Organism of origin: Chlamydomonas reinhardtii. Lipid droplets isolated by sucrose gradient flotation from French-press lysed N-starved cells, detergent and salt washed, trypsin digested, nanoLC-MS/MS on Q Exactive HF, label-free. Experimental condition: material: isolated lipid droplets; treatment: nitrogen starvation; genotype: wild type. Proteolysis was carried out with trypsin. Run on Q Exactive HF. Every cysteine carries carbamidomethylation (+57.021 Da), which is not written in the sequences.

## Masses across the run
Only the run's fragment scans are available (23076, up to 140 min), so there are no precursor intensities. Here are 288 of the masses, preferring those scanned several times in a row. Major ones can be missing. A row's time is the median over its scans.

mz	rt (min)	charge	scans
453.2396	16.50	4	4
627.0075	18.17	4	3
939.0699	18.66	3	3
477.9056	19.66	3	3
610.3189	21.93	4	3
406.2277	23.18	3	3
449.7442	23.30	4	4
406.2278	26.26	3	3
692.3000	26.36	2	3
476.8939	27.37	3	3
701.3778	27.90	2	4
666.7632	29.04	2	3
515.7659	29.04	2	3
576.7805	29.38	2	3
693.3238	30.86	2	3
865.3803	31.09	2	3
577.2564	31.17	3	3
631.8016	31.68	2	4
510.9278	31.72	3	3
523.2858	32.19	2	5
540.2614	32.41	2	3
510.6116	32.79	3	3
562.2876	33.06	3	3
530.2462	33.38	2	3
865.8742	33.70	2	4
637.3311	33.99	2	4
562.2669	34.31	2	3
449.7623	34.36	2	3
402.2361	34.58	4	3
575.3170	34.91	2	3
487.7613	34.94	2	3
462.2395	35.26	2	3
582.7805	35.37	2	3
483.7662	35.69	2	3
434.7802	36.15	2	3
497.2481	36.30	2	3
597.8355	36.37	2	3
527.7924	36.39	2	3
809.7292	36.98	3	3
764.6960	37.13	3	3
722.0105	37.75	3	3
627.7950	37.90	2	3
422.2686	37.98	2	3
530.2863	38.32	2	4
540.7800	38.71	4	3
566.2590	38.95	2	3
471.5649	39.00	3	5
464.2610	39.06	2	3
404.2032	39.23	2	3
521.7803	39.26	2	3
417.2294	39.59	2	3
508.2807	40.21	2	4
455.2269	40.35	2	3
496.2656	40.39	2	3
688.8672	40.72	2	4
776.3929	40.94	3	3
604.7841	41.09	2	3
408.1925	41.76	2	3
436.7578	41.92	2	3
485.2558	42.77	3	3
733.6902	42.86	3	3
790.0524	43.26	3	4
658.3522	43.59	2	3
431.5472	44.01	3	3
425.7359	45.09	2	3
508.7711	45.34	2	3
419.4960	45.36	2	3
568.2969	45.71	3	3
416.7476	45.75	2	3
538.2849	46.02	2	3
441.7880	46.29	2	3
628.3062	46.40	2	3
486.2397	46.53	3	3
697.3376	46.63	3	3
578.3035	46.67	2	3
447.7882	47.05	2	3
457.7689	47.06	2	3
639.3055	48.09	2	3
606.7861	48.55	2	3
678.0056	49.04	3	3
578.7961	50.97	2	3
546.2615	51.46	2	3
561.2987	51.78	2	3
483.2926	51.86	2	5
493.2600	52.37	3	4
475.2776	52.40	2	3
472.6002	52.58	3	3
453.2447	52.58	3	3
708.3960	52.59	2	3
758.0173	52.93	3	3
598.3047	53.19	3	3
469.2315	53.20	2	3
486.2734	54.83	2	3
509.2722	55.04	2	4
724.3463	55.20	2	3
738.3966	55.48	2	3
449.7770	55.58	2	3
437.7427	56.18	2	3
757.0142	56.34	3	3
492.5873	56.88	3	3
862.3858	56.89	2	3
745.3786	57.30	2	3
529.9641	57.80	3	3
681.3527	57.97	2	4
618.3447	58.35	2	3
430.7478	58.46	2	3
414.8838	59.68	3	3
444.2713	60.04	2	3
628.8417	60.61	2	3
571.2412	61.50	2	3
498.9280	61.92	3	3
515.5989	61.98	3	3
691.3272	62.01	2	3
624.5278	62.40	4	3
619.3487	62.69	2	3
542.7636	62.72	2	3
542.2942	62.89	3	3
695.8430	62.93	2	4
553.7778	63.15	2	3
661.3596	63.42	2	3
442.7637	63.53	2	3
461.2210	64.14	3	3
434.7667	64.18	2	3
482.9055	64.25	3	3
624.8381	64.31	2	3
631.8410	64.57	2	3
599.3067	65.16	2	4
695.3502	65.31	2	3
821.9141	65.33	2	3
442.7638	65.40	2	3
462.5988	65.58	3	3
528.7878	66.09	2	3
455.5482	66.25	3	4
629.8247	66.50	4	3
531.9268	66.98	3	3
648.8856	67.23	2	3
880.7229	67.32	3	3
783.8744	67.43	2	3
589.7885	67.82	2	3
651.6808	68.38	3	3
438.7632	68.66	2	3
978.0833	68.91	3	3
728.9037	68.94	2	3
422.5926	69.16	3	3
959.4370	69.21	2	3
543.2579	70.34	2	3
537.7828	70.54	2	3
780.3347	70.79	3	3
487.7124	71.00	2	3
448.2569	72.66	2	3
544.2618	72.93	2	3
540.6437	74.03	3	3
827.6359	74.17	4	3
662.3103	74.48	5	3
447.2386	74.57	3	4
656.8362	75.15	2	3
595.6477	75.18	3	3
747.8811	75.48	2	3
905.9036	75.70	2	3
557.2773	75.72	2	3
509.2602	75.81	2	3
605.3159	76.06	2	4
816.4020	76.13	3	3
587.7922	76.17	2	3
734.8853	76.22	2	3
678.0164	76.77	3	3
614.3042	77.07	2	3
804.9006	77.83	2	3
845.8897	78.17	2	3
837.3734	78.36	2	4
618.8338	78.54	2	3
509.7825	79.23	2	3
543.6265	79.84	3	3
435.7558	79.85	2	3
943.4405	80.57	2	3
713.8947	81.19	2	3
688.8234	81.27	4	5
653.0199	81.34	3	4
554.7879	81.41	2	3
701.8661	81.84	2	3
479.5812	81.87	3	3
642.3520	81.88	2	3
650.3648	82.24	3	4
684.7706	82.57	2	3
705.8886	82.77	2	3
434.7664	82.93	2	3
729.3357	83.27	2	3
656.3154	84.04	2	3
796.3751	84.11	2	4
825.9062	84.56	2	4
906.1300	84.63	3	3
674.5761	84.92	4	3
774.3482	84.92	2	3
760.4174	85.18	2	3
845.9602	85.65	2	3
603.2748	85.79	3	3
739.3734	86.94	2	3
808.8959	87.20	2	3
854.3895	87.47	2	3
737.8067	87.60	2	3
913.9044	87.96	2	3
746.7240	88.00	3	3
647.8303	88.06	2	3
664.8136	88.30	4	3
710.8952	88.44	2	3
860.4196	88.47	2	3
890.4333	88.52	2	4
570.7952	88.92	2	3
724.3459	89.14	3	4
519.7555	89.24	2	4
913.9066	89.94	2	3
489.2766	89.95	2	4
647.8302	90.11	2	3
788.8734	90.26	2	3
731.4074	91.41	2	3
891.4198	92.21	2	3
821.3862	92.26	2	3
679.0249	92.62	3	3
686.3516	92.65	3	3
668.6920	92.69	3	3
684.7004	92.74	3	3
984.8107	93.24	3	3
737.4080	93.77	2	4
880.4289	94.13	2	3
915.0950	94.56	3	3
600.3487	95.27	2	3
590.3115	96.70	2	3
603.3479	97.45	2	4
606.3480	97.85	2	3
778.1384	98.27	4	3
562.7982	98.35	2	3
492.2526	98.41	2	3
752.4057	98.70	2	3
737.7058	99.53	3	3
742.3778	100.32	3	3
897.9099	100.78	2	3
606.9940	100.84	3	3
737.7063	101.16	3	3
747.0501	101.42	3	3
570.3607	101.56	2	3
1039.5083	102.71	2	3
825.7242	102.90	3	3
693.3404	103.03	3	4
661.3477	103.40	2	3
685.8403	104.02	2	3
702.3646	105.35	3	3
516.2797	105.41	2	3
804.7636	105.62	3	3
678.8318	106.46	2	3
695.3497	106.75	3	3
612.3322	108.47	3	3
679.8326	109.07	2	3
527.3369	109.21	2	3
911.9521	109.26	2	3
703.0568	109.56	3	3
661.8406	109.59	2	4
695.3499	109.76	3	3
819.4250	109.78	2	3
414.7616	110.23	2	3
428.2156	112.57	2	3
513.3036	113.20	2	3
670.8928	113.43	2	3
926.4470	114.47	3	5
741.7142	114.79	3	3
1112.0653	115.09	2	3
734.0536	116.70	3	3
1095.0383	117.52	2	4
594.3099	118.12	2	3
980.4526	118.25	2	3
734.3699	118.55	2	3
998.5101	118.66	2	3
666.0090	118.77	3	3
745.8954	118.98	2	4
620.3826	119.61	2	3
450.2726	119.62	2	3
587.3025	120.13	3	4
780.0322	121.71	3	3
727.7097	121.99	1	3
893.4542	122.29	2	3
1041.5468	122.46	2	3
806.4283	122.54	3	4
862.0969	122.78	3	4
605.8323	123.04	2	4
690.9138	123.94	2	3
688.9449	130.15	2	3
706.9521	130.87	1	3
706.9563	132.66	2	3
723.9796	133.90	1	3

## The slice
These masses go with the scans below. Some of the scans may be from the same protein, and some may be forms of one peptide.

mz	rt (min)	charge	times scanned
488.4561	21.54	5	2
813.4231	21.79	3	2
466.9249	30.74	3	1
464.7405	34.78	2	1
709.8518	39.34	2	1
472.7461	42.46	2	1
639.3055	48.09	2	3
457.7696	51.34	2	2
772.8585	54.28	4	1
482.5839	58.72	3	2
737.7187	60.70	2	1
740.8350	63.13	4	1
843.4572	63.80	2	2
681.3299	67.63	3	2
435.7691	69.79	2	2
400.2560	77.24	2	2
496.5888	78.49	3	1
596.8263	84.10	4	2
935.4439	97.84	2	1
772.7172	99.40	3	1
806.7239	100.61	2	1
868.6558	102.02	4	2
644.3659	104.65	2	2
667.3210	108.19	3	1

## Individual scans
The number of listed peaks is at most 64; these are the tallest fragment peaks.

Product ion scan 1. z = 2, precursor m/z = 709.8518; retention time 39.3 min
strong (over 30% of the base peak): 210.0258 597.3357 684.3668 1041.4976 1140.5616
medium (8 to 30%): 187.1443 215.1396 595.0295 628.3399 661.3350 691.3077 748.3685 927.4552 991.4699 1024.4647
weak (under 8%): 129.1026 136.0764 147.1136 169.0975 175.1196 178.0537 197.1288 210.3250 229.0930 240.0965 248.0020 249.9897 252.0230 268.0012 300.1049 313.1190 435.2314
Best match: TIVNNESPEIM[Oxidation]R (confident)
From: Uncharacterized protein (CHLRE_03g154950v5, A8J7L6)
Peak labels: 175.12 y1 +R; 661.34 y5; 748.37 y6 +S; 215.14 b2 +TI; 597.34 y5-64; 684.37 y6-64; 927.46 y8-64; 1041.50 y9-64; 1140.56 y10-64; 197.13 b2-18; 187.14 a2

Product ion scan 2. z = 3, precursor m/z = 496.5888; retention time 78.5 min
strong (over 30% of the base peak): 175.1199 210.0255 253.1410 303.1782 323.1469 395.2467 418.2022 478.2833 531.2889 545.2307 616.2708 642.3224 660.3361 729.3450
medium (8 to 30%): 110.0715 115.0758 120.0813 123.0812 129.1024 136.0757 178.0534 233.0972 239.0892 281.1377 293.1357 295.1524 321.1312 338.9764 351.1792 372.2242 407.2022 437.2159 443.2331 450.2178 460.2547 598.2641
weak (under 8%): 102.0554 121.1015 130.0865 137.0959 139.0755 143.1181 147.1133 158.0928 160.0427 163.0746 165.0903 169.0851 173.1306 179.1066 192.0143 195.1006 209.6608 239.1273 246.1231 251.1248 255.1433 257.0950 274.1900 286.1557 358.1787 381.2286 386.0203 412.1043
Best match: [Acetyl]-TYTHALVEIDAGR (probable)
From: Ubiquinol oxidase (AOX1, O65000)
Peak labels: 175.12 y1 +R; 303.18 y3 +AG; 418.20 y4 +D; 531.29 y5 +I; 660.34 y6 +E; 545.23 b4; 616.27 b5 +A; 729.35 b6 +L; 158.09 y1-17; 286.16 y3-17; 642.32 y6-18; 598.26 b5-18; 102.06 immonium E; 110.07 immonium H; 136.08 immonium Y

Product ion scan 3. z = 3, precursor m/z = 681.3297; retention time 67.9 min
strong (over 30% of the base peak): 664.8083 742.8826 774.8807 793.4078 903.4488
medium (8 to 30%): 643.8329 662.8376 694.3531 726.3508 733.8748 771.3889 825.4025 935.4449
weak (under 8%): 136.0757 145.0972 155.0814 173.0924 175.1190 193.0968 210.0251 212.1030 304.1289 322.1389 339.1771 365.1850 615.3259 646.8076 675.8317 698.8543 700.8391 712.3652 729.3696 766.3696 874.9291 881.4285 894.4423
Best match: ATGYTPTGSM[Oxidation]TEAQWLRR (probable)
From: Ubiquinol oxidase (AOX1, O65000)
Peak labels: 175.12 y1 +R; 675.83 y11(2+); 726.35 y12(2+) +T; 774.88 y13(2+) +P; 825.40 y14(2+) +T; 935.44 y16(2+) +GY; 173.09 b2 +AT; 643.83 y11-64(2+); 694.35 y12-64(2+); 742.88 y13-64(2+); 766.37 y13-17(2+); 793.41 y14-64(2+); 903.45 y16-64(2+); 155.08 b2-18; 212.10 b3-18; 145.10 a2; 304.13 int. TGY-18; 322.14 int. TGY; 136.08 immonium Y

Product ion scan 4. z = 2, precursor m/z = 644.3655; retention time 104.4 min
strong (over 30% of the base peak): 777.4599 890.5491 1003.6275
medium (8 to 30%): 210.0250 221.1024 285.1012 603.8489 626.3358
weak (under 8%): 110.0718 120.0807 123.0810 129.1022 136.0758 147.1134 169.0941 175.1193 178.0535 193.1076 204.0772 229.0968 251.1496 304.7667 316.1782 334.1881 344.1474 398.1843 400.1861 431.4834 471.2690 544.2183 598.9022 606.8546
Best match: M[Oxidation]HLITFLQLR (probable)
From: Ubiquinol oxidase (AOX1, O65000)
Peak labels: 175.12 y1 +R; 777.46 y6; 890.55 y7 +I; 1003.63 y8 +L; 285.10 b2 +M[Oxidation]H; 398.18 b3 +L; 221.10 b2-64; 334.19 b3-64; 251.15 int. HL; 110.07 immonium H; 120.08 immonium F

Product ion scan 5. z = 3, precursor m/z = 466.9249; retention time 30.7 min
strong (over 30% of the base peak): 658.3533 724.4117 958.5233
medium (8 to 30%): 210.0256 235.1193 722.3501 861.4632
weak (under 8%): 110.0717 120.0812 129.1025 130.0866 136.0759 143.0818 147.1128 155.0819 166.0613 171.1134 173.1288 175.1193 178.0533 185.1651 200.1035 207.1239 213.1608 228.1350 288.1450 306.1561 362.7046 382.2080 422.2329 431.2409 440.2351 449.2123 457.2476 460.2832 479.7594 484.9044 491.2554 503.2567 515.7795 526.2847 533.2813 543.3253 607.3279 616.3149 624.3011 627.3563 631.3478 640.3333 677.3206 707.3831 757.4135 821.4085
Best match: AAGAVAPHPGINPAR (confident)
From: Ubiquinol oxidase (AOX1, O65000)
Peak labels: 175.12 y1 +R; 457.25 y4 +NPA; 627.36 y6 +GI; 724.41 y7 +P; 362.70 y7(2+); 861.46 y8 +H; 431.24 y8(2+); 958.52 y9 +P; 479.76 y9(2+); 143.08 b2 +AA; 200.10 b3 +G; 707.38 y7-17; 155.08 int. PG; 171.11 int. AV; 207.12 int. PH-28; 228.14 int. IN; 235.12 int. PH; 306.16 int. APH; 382.21 int. PGIN; 110.07 immonium H

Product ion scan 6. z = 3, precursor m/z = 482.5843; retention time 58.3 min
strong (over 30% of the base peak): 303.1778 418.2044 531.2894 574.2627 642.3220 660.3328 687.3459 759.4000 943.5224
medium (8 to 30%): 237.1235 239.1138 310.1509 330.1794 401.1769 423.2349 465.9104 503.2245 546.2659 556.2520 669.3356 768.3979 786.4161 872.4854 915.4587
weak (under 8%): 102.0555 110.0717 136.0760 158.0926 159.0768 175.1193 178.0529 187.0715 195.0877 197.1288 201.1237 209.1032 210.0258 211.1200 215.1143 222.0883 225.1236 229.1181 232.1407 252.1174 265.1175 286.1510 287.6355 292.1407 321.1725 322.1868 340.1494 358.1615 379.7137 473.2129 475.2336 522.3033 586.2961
Compared with scan 2, the neutral mass is about 42.01 Da lighter. The peaks in common include that scan's y1, y3, y4, y5 and y6. Moved by the same mass: that scan's b4 to 503.22, b5 to 574.26, b6 to 687.35.
Best match: TYTHALVEIDAGR (confident)
From: Ubiquinol oxidase (AOX1, O65000)
Peak labels: 175.12 y1 +R; 232.14 y2 +G; 303.18 y3 +A; 418.20 y4 +D; 531.29 y5 +I; 660.33 y6 +E; 759.40 y7 +V; 872.49 y8 +L; 943.52 y9 +A; 265.12 b2 +TY; 503.22 b4 +TH; 252.12 b4(2+); 574.26 b5 +A; 287.64 b5(2+); 687.35 b6 +L; 786.42 b7 +V; 915.46 b8 +E; 158.09 y1-17; 215.11 y2-17; 286.15 y3-17; 401.18 y4-17; 642.32 y6-18; 556.25 b5-18; 669.34 b6-18; 768.40 b7-18; 237.12 a2; 475.23 a4; 546.27 a5; 159.08 int. DA-28; 187.07 int. DA; 201.12 int. VE-28; 209.10 int. HA; 211.12 int. TH-28; 229.12 int. VE; 239.11 int. TH; 292.14 int. THA-18; 310.15 int. THA; 322.19 int. HAL; 340.15 int. EID-18; 358.16 int. EID; 423.23 int. THAL; 473.21 int. YTHA; 102.06 immonium E; 110.07 immonium H; 136.08 immonium Y

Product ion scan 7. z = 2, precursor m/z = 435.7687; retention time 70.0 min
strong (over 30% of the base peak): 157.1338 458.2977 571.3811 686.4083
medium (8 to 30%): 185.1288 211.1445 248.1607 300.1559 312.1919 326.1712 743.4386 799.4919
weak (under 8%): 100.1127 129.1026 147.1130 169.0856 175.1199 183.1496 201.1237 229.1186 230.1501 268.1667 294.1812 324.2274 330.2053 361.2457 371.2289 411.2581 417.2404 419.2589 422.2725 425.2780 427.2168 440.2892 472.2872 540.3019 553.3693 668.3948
Best match: ALDLPITK (confident)
From: Urea active transporter (CHLRE_17g703800v5, A0A2K3CP57)
Peak labels: 147.11 y1 +K; 248.16 y2 +T; 361.25 y3 +I; 458.30 y4 +P; 571.38 y5 +L; 686.41 y6 +D; 799.49 y7 +L; 185.13 b2 +AL; 300.16 b3 +D; 129.10 y1-18; 230.15 y2-18; 440.29 y4-18; 553.37 y5-18; 668.39 y6-18; 157.13 a2; 183.15 int. LP-28; 201.12 int. LD-28; 211.14 int. LP; 229.12 int. LD; 294.18 int. PIT-18; 312.19 int. PIT; 324.23 int. LPI; 326.17 int. DLP; 425.28 int. LPIT

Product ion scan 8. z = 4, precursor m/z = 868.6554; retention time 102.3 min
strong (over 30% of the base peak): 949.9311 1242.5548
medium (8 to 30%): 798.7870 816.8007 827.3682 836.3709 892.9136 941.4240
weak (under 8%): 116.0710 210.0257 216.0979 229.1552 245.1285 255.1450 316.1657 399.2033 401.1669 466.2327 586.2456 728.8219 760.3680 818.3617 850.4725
Best match: ADEACHAHVNHTLSQLNPSTDANPFATGASQLP (possible)
From: Ubiquinol oxidase (AOX1, O65000), if the peptide is right
Peak labels: 116.07 y1 +P; 229.16 y2 +L; 728.82 b13(2+); 836.37 b15(2+) +SQ; 892.91 b16(2+) +L; 949.93 b17(2+) +N; 1242.55 b23(2+); 827.37 b15-18(2+); 941.42 b17-17(2+); 216.10 int. SQ; 245.13 int. PF; 316.17 int. PFA; 401.17 int. PSTD; 586.25 int. PSTDAN

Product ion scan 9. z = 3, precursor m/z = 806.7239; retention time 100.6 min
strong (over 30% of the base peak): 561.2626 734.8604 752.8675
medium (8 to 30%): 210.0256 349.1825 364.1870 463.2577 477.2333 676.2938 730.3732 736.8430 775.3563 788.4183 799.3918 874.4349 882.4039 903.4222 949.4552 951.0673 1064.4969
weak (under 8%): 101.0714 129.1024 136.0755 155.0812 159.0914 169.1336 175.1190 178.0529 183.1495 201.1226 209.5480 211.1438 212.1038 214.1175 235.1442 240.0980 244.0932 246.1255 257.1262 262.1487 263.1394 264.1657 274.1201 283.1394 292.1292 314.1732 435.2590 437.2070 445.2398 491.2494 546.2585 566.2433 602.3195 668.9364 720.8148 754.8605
Best match: ATQPLYQLDLDQQQVDPDSSR picked at isotope +1 (probable)
From: Uncharacterized protein (CHLRE_01g009400v5, A0A2K3E5B1)
Peak labels: 175.12 y1 +R; 262.15 y2 +S; 349.18 y3 +S; 561.26 y5 +PD; 676.29 y6 +D; 775.36 y7 +V; 903.42 y8 +Q; 155.08 b2-18; 283.14 b3-18; 730.37 int. PLYQLD; 101.07 immonium Q; 136.08 immonium Y

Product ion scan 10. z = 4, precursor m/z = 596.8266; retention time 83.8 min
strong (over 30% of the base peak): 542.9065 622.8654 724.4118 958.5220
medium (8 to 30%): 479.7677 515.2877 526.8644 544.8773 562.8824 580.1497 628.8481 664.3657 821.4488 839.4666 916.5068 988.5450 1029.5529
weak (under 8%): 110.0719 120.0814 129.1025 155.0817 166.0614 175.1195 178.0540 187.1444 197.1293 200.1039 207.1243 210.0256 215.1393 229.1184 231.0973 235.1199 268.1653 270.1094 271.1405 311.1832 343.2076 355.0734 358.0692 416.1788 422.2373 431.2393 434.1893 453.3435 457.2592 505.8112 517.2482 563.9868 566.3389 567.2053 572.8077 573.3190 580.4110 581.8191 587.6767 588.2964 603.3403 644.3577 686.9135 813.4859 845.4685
Relative to scan 5, this peptide measures about 985.52 Da heavier. Shared peaks include that scan's y1, y4, y7, y8(2+), y9 and y9(2+).
Best match: LDLKPGAGSFAAGAVAPHPGINPAR (probable)
From: Ubiquinol oxidase (AOX1, O65000)
Peak labels: 175.12 y1 +R; 343.21 y3 +PA; 457.26 y4 +N; 724.41 y7 +PGI; 431.24 y8(2+) +H; 958.52 y9 +P; 479.77 y9(2+); 1029.55 y10 +A; 515.29 y10(2+); 628.85 y13(2+) +GAV; 664.37 y14(2+) +A; 229.12 b2 +LD; 839.47 b9; 821.45 b9-18; 155.08 int. PG; 200.10 int. AAG; 207.12 int. PH-28; 235.12 int. PH; 268.17 int. VAP; 271.14 int. AAGA; 110.07 immonium H; 120.08 immonium F

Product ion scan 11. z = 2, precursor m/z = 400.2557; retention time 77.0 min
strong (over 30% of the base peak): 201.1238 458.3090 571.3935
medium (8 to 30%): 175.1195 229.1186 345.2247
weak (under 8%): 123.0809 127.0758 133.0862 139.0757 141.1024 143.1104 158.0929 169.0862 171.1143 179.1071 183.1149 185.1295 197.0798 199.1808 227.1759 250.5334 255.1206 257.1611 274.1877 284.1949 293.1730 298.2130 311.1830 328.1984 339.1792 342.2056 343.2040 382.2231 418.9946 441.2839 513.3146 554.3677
Best match: DLILAVR (probable)
From: Ubiquinol oxidase (AOX1, O65000) (or a close relative)
Peak labels: 175.12 y1 +R; 274.19 y2 +V; 345.22 y3 +A; 458.31 y4 +L; 571.39 y5 +I; 229.12 b2 +DL; 342.21 b3 +I; 158.09 y1-17; 257.16 y2-17; 328.20 y3-17; 441.28 y4-17; 554.37 y5-17; 201.12 a2; 171.11 int. AV; 185.13 int. LA; 199.18 int. LI-28; 227.18 int. LI; 284.19 int. LAV; 298.21 int. ILA

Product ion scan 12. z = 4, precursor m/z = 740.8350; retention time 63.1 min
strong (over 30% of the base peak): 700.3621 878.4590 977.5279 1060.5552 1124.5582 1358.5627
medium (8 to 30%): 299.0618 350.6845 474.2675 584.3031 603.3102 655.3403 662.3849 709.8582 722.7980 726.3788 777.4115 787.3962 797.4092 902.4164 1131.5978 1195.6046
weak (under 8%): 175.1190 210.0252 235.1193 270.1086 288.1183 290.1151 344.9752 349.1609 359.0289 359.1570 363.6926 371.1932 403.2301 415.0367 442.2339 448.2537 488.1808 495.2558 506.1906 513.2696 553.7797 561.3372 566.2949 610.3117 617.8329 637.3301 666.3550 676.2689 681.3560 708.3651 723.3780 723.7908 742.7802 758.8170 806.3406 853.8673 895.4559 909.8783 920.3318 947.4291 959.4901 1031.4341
Best match: APTTAAAAAAAEEQPHNPDDEDSPEALDR (confident)
From: Urea active transporter (CHLRE_17g703800v5, A0A2K3CP57)
Peak labels: 175.12 y1 +R; 403.23 y3 +LD; 474.27 y4 +A; 603.31 y5 +E; 700.36 y6 +P; 350.68 y6(2+); 787.40 y7 +S; 902.42 y8 +D; 1358.56 y12; 853.87 y15(2+) +PHN; 371.19 b4; 442.23 b5 +A; 513.27 b6 +A; 584.30 b7 +A; 655.34 b8 +A; 726.38 b9 +A; 797.41 b10 +A; 495.26 b6-18; 566.29 b7-18; 637.33 b8-18; 708.37 b9-18; 349.16 int. PHN; 676.27 int. PHNPDD

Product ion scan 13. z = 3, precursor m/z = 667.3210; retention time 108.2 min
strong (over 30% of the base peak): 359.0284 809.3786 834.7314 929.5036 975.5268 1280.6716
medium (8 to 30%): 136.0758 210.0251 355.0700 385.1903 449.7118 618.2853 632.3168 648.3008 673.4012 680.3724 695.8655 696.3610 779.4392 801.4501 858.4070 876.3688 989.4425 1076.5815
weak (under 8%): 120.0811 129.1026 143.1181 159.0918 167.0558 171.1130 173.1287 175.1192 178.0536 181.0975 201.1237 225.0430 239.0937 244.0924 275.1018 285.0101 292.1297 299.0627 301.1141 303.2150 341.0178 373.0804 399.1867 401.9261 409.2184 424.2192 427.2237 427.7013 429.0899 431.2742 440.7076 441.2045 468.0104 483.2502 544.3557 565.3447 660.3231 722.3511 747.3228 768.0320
Best match: DRGW[Dioxidation]IHTLLEEAENER (unlikely)
From: Ubiquinol oxidase (AOX1, O65000), if the peptide is right
Peak labels: 175.12 y1 +R; 618.29 y5; 747.32 y6 +E; 876.37 y7 +E; 989.44 y8 +L; 399.19 b6(2+); 449.71 b7(2+) +T; 440.71 b7-18(2+); 441.20 b7-17(2+); 159.09 immonium W

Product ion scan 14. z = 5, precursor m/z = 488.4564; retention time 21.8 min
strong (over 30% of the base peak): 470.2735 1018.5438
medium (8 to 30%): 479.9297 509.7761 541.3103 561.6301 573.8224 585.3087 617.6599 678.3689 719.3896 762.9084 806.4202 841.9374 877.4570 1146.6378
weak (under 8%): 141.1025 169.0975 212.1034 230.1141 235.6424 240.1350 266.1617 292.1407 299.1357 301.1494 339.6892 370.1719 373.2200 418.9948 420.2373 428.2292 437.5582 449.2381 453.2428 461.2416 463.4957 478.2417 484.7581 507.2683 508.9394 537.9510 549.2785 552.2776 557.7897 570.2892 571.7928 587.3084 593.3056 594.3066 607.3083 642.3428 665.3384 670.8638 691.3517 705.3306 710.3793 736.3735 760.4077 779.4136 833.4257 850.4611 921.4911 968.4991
Best match: ATGAVSTPAASSPGHKPAATHAPPTR (confident)
From: Ubiquinol oxidase (AOX1, O65000)
Peak labels: 373.22 y3 +PTR; 470.27 y4 +P; 235.64 y4(2+); 541.31 y5 +A; 678.37 y6 +H; 339.69 y6(2+); 779.41 y7 +T; 850.46 y8 +A; 921.49 y9 +A; 1018.54 y10 +P; 509.78 y10(2+); 1146.64 y11 +K; 573.82 y11(2+); 670.86 y13(2+) +GH; 719.39 y14(2+) +P; 479.93 y14(3+); 762.91 y15(2+) +S; 508.94 y15(3+); 806.42 y16(2+) +S; 537.95 y16(3+); 841.94 y17(2+) +A; 561.63 y17(3+); 877.46 y18(2+) +A; 585.31 y18(3+); 617.66 y19(3+) +P; 230.11 b3 +ATG; 301.15 b4 +A; 453.24 y4-17; 833.43 y8-17; 710.38 y14-18(2+); 212.10 b3-18; 570.29 b7-18; 141.10 int. PA-28; 169.10 int. PA; 240.14 int. PAA; 266.16 int. HK; 292.14 int. PGH; 420.24 int. PGHK; 478.24 int. PAATH; 549.28 int. PAATHA

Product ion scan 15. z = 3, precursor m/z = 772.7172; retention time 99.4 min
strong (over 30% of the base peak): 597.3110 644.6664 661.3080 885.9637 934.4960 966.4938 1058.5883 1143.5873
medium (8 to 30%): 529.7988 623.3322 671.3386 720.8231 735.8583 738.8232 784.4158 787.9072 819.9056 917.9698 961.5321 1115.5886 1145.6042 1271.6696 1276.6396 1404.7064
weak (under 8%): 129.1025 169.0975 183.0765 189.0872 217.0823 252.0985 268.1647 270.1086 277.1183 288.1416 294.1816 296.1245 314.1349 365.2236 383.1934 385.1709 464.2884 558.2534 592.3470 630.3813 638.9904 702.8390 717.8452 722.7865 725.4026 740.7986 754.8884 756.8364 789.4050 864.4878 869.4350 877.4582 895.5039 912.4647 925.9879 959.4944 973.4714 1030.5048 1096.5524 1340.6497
Best match: DTPAPPVAVQYW[Dioxidation]GLKPGANM[Oxidation]R (possible); DTPAPPVAVQYW[Dioxidation]GLKP[Oxidation]GANMR (unlikely)
From: Ubiquinol oxidase (AOX1, O65000), if the peptide is right
Peak labels for the first candidate: 661.31 y6; 789.41 y7 +K; 1340.65 y11; 819.91 y14(2+) +AVQ; 869.44 y15(2+) +V; 917.97 y16(2+) +P; 966.49 y17(2+) +P; 217.08 b2 +DT; 314.13 b3 +P; 385.17 b4 +A; 597.31 y6-64; 725.40 y7-64; 1276.64 y11-64; 1404.71 y12-64; 787.91 y14-64(2+); 885.96 y16-64(2+); 934.50 y17-64(2+); 296.12 b3-18; 189.09 a2; 268.16 int. PVA; 294.18 int. PPV; 464.29 int. PPVAV; 592.35 int. PPVAVQ

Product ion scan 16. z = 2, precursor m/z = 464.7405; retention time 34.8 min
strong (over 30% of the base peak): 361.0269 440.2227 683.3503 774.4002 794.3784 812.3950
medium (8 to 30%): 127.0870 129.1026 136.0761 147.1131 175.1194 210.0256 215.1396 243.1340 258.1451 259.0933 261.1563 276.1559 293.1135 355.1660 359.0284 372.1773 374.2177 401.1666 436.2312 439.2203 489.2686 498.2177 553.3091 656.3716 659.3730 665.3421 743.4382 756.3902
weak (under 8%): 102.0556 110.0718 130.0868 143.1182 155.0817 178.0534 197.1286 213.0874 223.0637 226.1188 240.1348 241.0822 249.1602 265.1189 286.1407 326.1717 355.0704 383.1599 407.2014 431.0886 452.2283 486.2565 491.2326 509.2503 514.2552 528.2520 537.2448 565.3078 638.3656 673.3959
Best match: GPN[Deamidated]GLDLNK (confident)
From: Photosystem II CP43 reaction center protein (psbC, P10898)
Peak labels: 147.11 y1 +K; 261.16 y2 +N; 489.27 y4 +DL; 659.37 y6 +GL; 774.40 y7 +N[Deamidated]; 436.23 y8(2+) +P; 155.08 b2 +GP; 129.10 y1-18; 130.09 y1-17; 756.39 y7-18; 127.09 a2; 286.14 int. N[Deamidated]GL; 401.17 int. N[Deamidated]GLD; 498.22 int. PN[Deamidated]GLD

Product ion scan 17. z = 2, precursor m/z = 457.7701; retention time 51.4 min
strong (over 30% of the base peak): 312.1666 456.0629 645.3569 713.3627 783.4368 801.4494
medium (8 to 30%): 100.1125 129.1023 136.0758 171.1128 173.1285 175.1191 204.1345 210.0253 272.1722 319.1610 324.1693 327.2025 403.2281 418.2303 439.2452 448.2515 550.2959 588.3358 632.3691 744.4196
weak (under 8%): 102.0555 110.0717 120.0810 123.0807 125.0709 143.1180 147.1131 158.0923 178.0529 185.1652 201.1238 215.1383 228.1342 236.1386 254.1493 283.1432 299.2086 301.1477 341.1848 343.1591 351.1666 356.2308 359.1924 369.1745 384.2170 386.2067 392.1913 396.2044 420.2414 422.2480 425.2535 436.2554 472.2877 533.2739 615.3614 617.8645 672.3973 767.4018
Best match: IGVGGIVDGK (confident)
From: Uncharacterized protein (CHLRE_16g657300v5, A8J8I3)
Peak labels: 147.11 y1 +K; 204.13 y2 +G; 319.16 y3 +D; 418.23 y4 +V; 588.34 y6 +GI; 645.36 y7 +G; 744.42 y8 +V; 801.45 y9 +G; 171.11 b2 +IG; 327.20 b4 +VG; 129.10 y1-18; 301.15 y3-18; 783.44 y9-18; 143.12 a2; 299.21 a4; 228.13 int. GGI

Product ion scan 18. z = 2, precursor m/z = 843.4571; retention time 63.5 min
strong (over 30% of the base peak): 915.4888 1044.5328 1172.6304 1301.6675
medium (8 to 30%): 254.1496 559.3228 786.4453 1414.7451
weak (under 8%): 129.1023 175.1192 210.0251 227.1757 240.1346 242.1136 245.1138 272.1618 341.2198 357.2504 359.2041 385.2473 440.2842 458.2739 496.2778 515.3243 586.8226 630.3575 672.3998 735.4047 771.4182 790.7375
Best match: GTLLEKEENITVSPR (confident)
From: Photosystem I reaction center subunit III, chloroplastic (PSAF, P12356)
Peak labels: 175.12 y1 +R; 359.20 y3 +SP; 458.27 y4 +V; 559.32 y5 +T; 672.40 y6 +I; 786.45 y7 +N; 915.49 y8 +E; 1044.53 y9 +E; 1172.63 y10 +K; 586.82 y10(2+); 1301.67 y11 +E; 272.16 b3 +GTL; 385.25 b4 +L; 771.42 b7 +EKE; 1414.75 b13; 254.15 b3-18; 496.28 b5-18; 357.25 a4; 227.18 int. LL

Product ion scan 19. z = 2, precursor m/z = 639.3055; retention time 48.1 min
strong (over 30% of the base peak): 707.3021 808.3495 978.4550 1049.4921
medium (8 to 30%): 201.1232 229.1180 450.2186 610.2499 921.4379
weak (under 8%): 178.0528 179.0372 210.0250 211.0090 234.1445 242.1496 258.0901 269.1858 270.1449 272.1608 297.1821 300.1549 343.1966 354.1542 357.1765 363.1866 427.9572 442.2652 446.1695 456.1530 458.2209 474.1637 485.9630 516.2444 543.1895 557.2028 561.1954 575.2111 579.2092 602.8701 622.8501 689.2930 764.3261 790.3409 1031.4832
Best match: DIAGLTPCSESK (confident)
From: Photosystem I reaction center subunit III, chloroplastic (PSAF, P12356)
Peak labels: 234.14 y2 +SK; 363.19 y3 +E; 450.22 y4 +S; 610.25 y5 +C; 707.30 y6 +P; 354.15 y6(2+); 808.35 y7 +T; 921.44 y8 +L; 978.46 y9 +G; 1049.49 y10 +A; 229.12 b2 +DI; 300.15 b3 +A; 357.18 b4 +G; 689.29 y6-18; 790.34 y7-18; 1031.48 y10-18; 516.24 y10-18(2+); 201.12 a2; 272.16 a3; 242.15 int. IAG; 258.09 int. PC; 343.20 int. AGLT; 446.17 int. TPCS; 474.16 int. PCSE; 561.20 int. PCSES

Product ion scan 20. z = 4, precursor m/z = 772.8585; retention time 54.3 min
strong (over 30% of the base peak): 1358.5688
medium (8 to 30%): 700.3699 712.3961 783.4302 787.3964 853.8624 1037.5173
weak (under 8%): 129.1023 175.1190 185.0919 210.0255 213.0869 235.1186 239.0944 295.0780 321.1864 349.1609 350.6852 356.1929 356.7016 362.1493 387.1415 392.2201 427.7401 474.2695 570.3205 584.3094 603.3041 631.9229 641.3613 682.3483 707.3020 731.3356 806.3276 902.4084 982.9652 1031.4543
Against scan 12, this peptide measures about 128.09 Da heavier. Shared peaks include that scan's y4, y5, y6, y6(2+), y7, y8, y12 and y15(2+). Shifted by that mass: that scan's b5 to 570.32 (b6 here), b6 to 641.36 (b7 here), b7 to 712.40 (b8 here), b8 to 783.43 (b9 here).
Best match: KAPTTAAAAAAAEEQPHNPDDEDSPEALDR (probable)
From: Urea active transporter (CHLRE_17g703800v5, A0A2K3CP57)
Peak labels: 175.12 y1 +R; 474.27 y4 +ALD; 603.30 y5 +E; 700.37 y6 +P; 350.69 y6(2+); 787.40 y7 +S; 902.41 y8 +D; 1031.45 y9 +E; 1358.57 y12 +PDD; 853.86 y15(2+) +PHN; 570.32 b6; 641.36 b7 +A; 321.19 b7(2+); 712.40 b8 +A; 356.70 b8(2+); 783.43 b9 +A; 392.22 b9(2+); 427.74 b10(2+) +A; 682.35 y6-18; 185.09 int. SP; 213.09 int. PD; 235.12 int. PH; 349.16 int. PHN

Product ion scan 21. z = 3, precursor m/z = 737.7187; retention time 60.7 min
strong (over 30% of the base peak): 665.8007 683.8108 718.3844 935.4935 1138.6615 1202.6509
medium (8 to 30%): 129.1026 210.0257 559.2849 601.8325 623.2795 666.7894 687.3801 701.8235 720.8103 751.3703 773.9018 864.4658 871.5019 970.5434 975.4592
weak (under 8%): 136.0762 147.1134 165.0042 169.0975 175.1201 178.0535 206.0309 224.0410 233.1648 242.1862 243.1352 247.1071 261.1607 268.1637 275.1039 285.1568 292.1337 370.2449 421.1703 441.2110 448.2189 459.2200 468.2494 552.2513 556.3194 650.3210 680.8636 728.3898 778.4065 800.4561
Best match: LKQYEADSAPAVALKATM[Oxidation]ER picked at isotope +3 (confident)
From: Photosystem I reaction center subunit III, chloroplastic (PSAF, P12356)
Peak labels: 175.12 y1 +R; 552.25 y4 +TM[Oxidation]E; 623.28 y5 +A; 751.37 y6 +K; 864.47 y7 +L; 935.49 y8 +A; 468.25 y8(2+); 1202.65 y11 +PAV; 601.83 y11(2+); 680.86 y13(2+) +SA; 773.90 y15(2+) +AD; 242.19 b2 +LK; 370.24 b3 +Q; 559.28 y5-64; 687.38 y6-64; 871.50 y8-64; 1138.66 y11-64; 975.46 y18-17(2+); 459.22 b8-18(2+); 268.16 int. PAV; 421.17 int. QYE; 448.22 int. KATM[Oxidation]; 136.08 immonium Y

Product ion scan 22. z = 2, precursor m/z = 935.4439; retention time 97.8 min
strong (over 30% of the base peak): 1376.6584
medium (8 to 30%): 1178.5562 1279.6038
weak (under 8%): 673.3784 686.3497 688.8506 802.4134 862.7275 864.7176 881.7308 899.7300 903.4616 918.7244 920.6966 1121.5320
Best match: ATGYTPTGSMTEAQWLR (probable)
From: Ubiquinol oxidase (AOX1, O65000)
Peak labels: 673.38 y5; 802.41 y6 +E; 903.46 y7 +T; 1121.53 y9 +SM; 1178.56 y10 +G; 1279.60 y11 +T; 1376.66 y12 +P

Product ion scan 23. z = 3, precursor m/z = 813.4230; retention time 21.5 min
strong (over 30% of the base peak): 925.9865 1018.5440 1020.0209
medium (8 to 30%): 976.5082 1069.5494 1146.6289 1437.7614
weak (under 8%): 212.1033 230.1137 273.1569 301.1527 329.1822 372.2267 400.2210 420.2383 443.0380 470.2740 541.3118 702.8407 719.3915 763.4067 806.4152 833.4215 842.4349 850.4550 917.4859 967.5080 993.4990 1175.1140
Same neutral mass as scan 14, in a different charge state and at about the same time. Recurring here: that scan's b4, y4, y5, y8, y10, y11, y14(2+) and y16(2+).
Best match: ATGAVSTPAASSPGHKPAATHAPPTR (probable)
From: Ubiquinol oxidase (AOX1, O65000)
Peak labels: 470.27 y4; 541.31 y5 +A; 850.46 y8 +ATH; 1018.54 y10 +PA; 1146.63 y11 +K; 1437.76 y14 +PGH; 719.39 y14(2+); 806.42 y16(2+) +SS; 925.99 y19(2+) +PAA; 976.51 y20(2+) +T; 1020.02 y21(2+) +S; 1069.55 y22(2+) +V; 230.11 b3 +ATG; 301.15 b4 +A; 400.22 b5 +V; 833.42 y8-17; 917.49 y19-17(2+); 967.51 y20-18(2+); 1175.11 y25-18(2+); 212.10 b3-18; 273.16 a4; 372.23 a5; 329.18 int. TGAV; 420.24 int. PGHK

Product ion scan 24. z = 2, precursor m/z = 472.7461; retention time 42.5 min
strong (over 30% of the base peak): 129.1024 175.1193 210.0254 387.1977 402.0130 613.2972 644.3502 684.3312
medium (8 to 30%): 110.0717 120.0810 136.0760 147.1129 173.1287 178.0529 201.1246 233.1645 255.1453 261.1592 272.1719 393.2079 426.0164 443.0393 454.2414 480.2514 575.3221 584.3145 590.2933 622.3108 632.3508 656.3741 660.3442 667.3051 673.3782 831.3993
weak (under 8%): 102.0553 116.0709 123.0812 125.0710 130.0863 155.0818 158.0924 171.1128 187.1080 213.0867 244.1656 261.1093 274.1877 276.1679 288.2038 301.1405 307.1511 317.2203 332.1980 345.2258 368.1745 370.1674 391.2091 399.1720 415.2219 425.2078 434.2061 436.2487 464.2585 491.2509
Best match: LFAPEPDR (probable)
From: Protein ROOT HAIR DEFECTIVE 3 homolog (CHLRE_10g439600v5, A0A2K3DAF4)
Peak labels: 175.12 y1 +R; 387.20 y3 +PD; 613.30 y5 +PE; 307.15 y5(2+); 684.33 y6 +A; 831.40 y7 +F; 261.16 b2 +LF; 332.20 b3 +A; 158.09 y1-17; 370.17 y3-17; 667.31 y6-17; 233.16 a2; 102.06 immonium E; 120.08 immonium F

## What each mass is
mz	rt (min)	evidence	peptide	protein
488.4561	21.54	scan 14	ATGAVSTPAASSPGHKPAATHAPPTR	AOX1
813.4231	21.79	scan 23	ATGAVSTPAASSPGHKPAATHAPPTR	AOX1
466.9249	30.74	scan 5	AAGAVAPHPGINPAR	AOX1
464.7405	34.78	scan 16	GPN[Deamidated]GLDLNK	psbC
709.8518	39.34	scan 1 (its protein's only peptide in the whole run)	TIVNNESPEIM[Oxidation]R	Uncharacterized protein (A8J7L6) (rests on one peptide)
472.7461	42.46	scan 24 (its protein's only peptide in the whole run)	LFAPEPDR	Protein ROOT HAIR DEFECTIVE 3 homolog (A0A2K3DAF4) (rests on one peptide)
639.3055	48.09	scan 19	DIAGLTPCSESK	PSAF
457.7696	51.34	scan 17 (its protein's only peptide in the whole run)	IGVGGIVDGK	Uncharacterized protein (A8J8I3) (rests on one peptide)
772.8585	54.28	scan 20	KAPTTAAAAAAAEEQPHNPDDEDSPEALDR	Urea active transporter (A0A2K3CP57)
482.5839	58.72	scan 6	TYTHALVEIDAGR	AOX1
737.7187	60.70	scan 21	LKQYEADSAPAVALKATM[Oxidation]ER picked at isotope +3	PSAF
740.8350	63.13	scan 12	APTTAAAAAAAEEQPHNPDDEDSPEALDR	Urea active transporter (A0A2K3CP57)
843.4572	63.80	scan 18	GTLLEKEENITVSPR	PSAF
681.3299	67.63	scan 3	ATGYTPTGSM[Oxidation]TEAQWLRR	AOX1
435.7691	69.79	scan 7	ALDLPITK	Urea active transporter (A0A2K3CP57)
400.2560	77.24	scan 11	DLILAVR	AOX1 (or a close relative)
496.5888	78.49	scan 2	[Acetyl]-TYTHALVEIDAGR	AOX1
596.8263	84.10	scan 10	LDLKPGAGSFAAGAVAPHPGINPAR	AOX1
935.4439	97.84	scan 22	ATGYTPTGSMTEAQWLR	AOX1
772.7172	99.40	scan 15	DTPAPPVAVQYW[Dioxidation]GLKPGANM[Oxidation]R (uncertain)	AOX1, if the peptide is right
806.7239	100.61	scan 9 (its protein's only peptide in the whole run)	ATQPLYQLDLDQQQVDPDSSR picked at isotope +1	Uncharacterized protein (A0A2K3E5B1) (rests on one peptide)
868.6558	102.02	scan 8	ADEACHAHVNHTLSQLNPSTDANPFATGASQLP (uncertain)	AOX1, if the peptide is right
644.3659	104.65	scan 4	M[Oxidation]HLITFLQLR	AOX1
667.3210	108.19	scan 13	DRGW[Dioxidation]IHTLLEEAENER (only a guess)	AOX1, if the peptide is right

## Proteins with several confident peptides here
- Scans 2, 3, 4, 5, 6, 10, 11, 14, 22 and 23: 8 peptides of Ubiquinol oxidase (AOX1, O65000). These scans cover residues 51-101, 166-183, 229-238, 284-296 and 321-327 of its 360 residues. 1 of the peptides could also come from a close relative. Scans 8, 13 and 15 may belong here too.
- Scans 7, 12 and 20: 3 peptides of Urea active transporter (CHLRE_17g703800v5, A0A2K3CP57). These scans cover residues 336-343 and 541-570 of its 670 residues.
- Scans 18, 19 and 21: 3 peptides of Photosystem I reaction center subunit III, chloroplastic (PSAF, P12356). These scans cover residues 63-74, 91-110 and 213-227 of its 227 residues.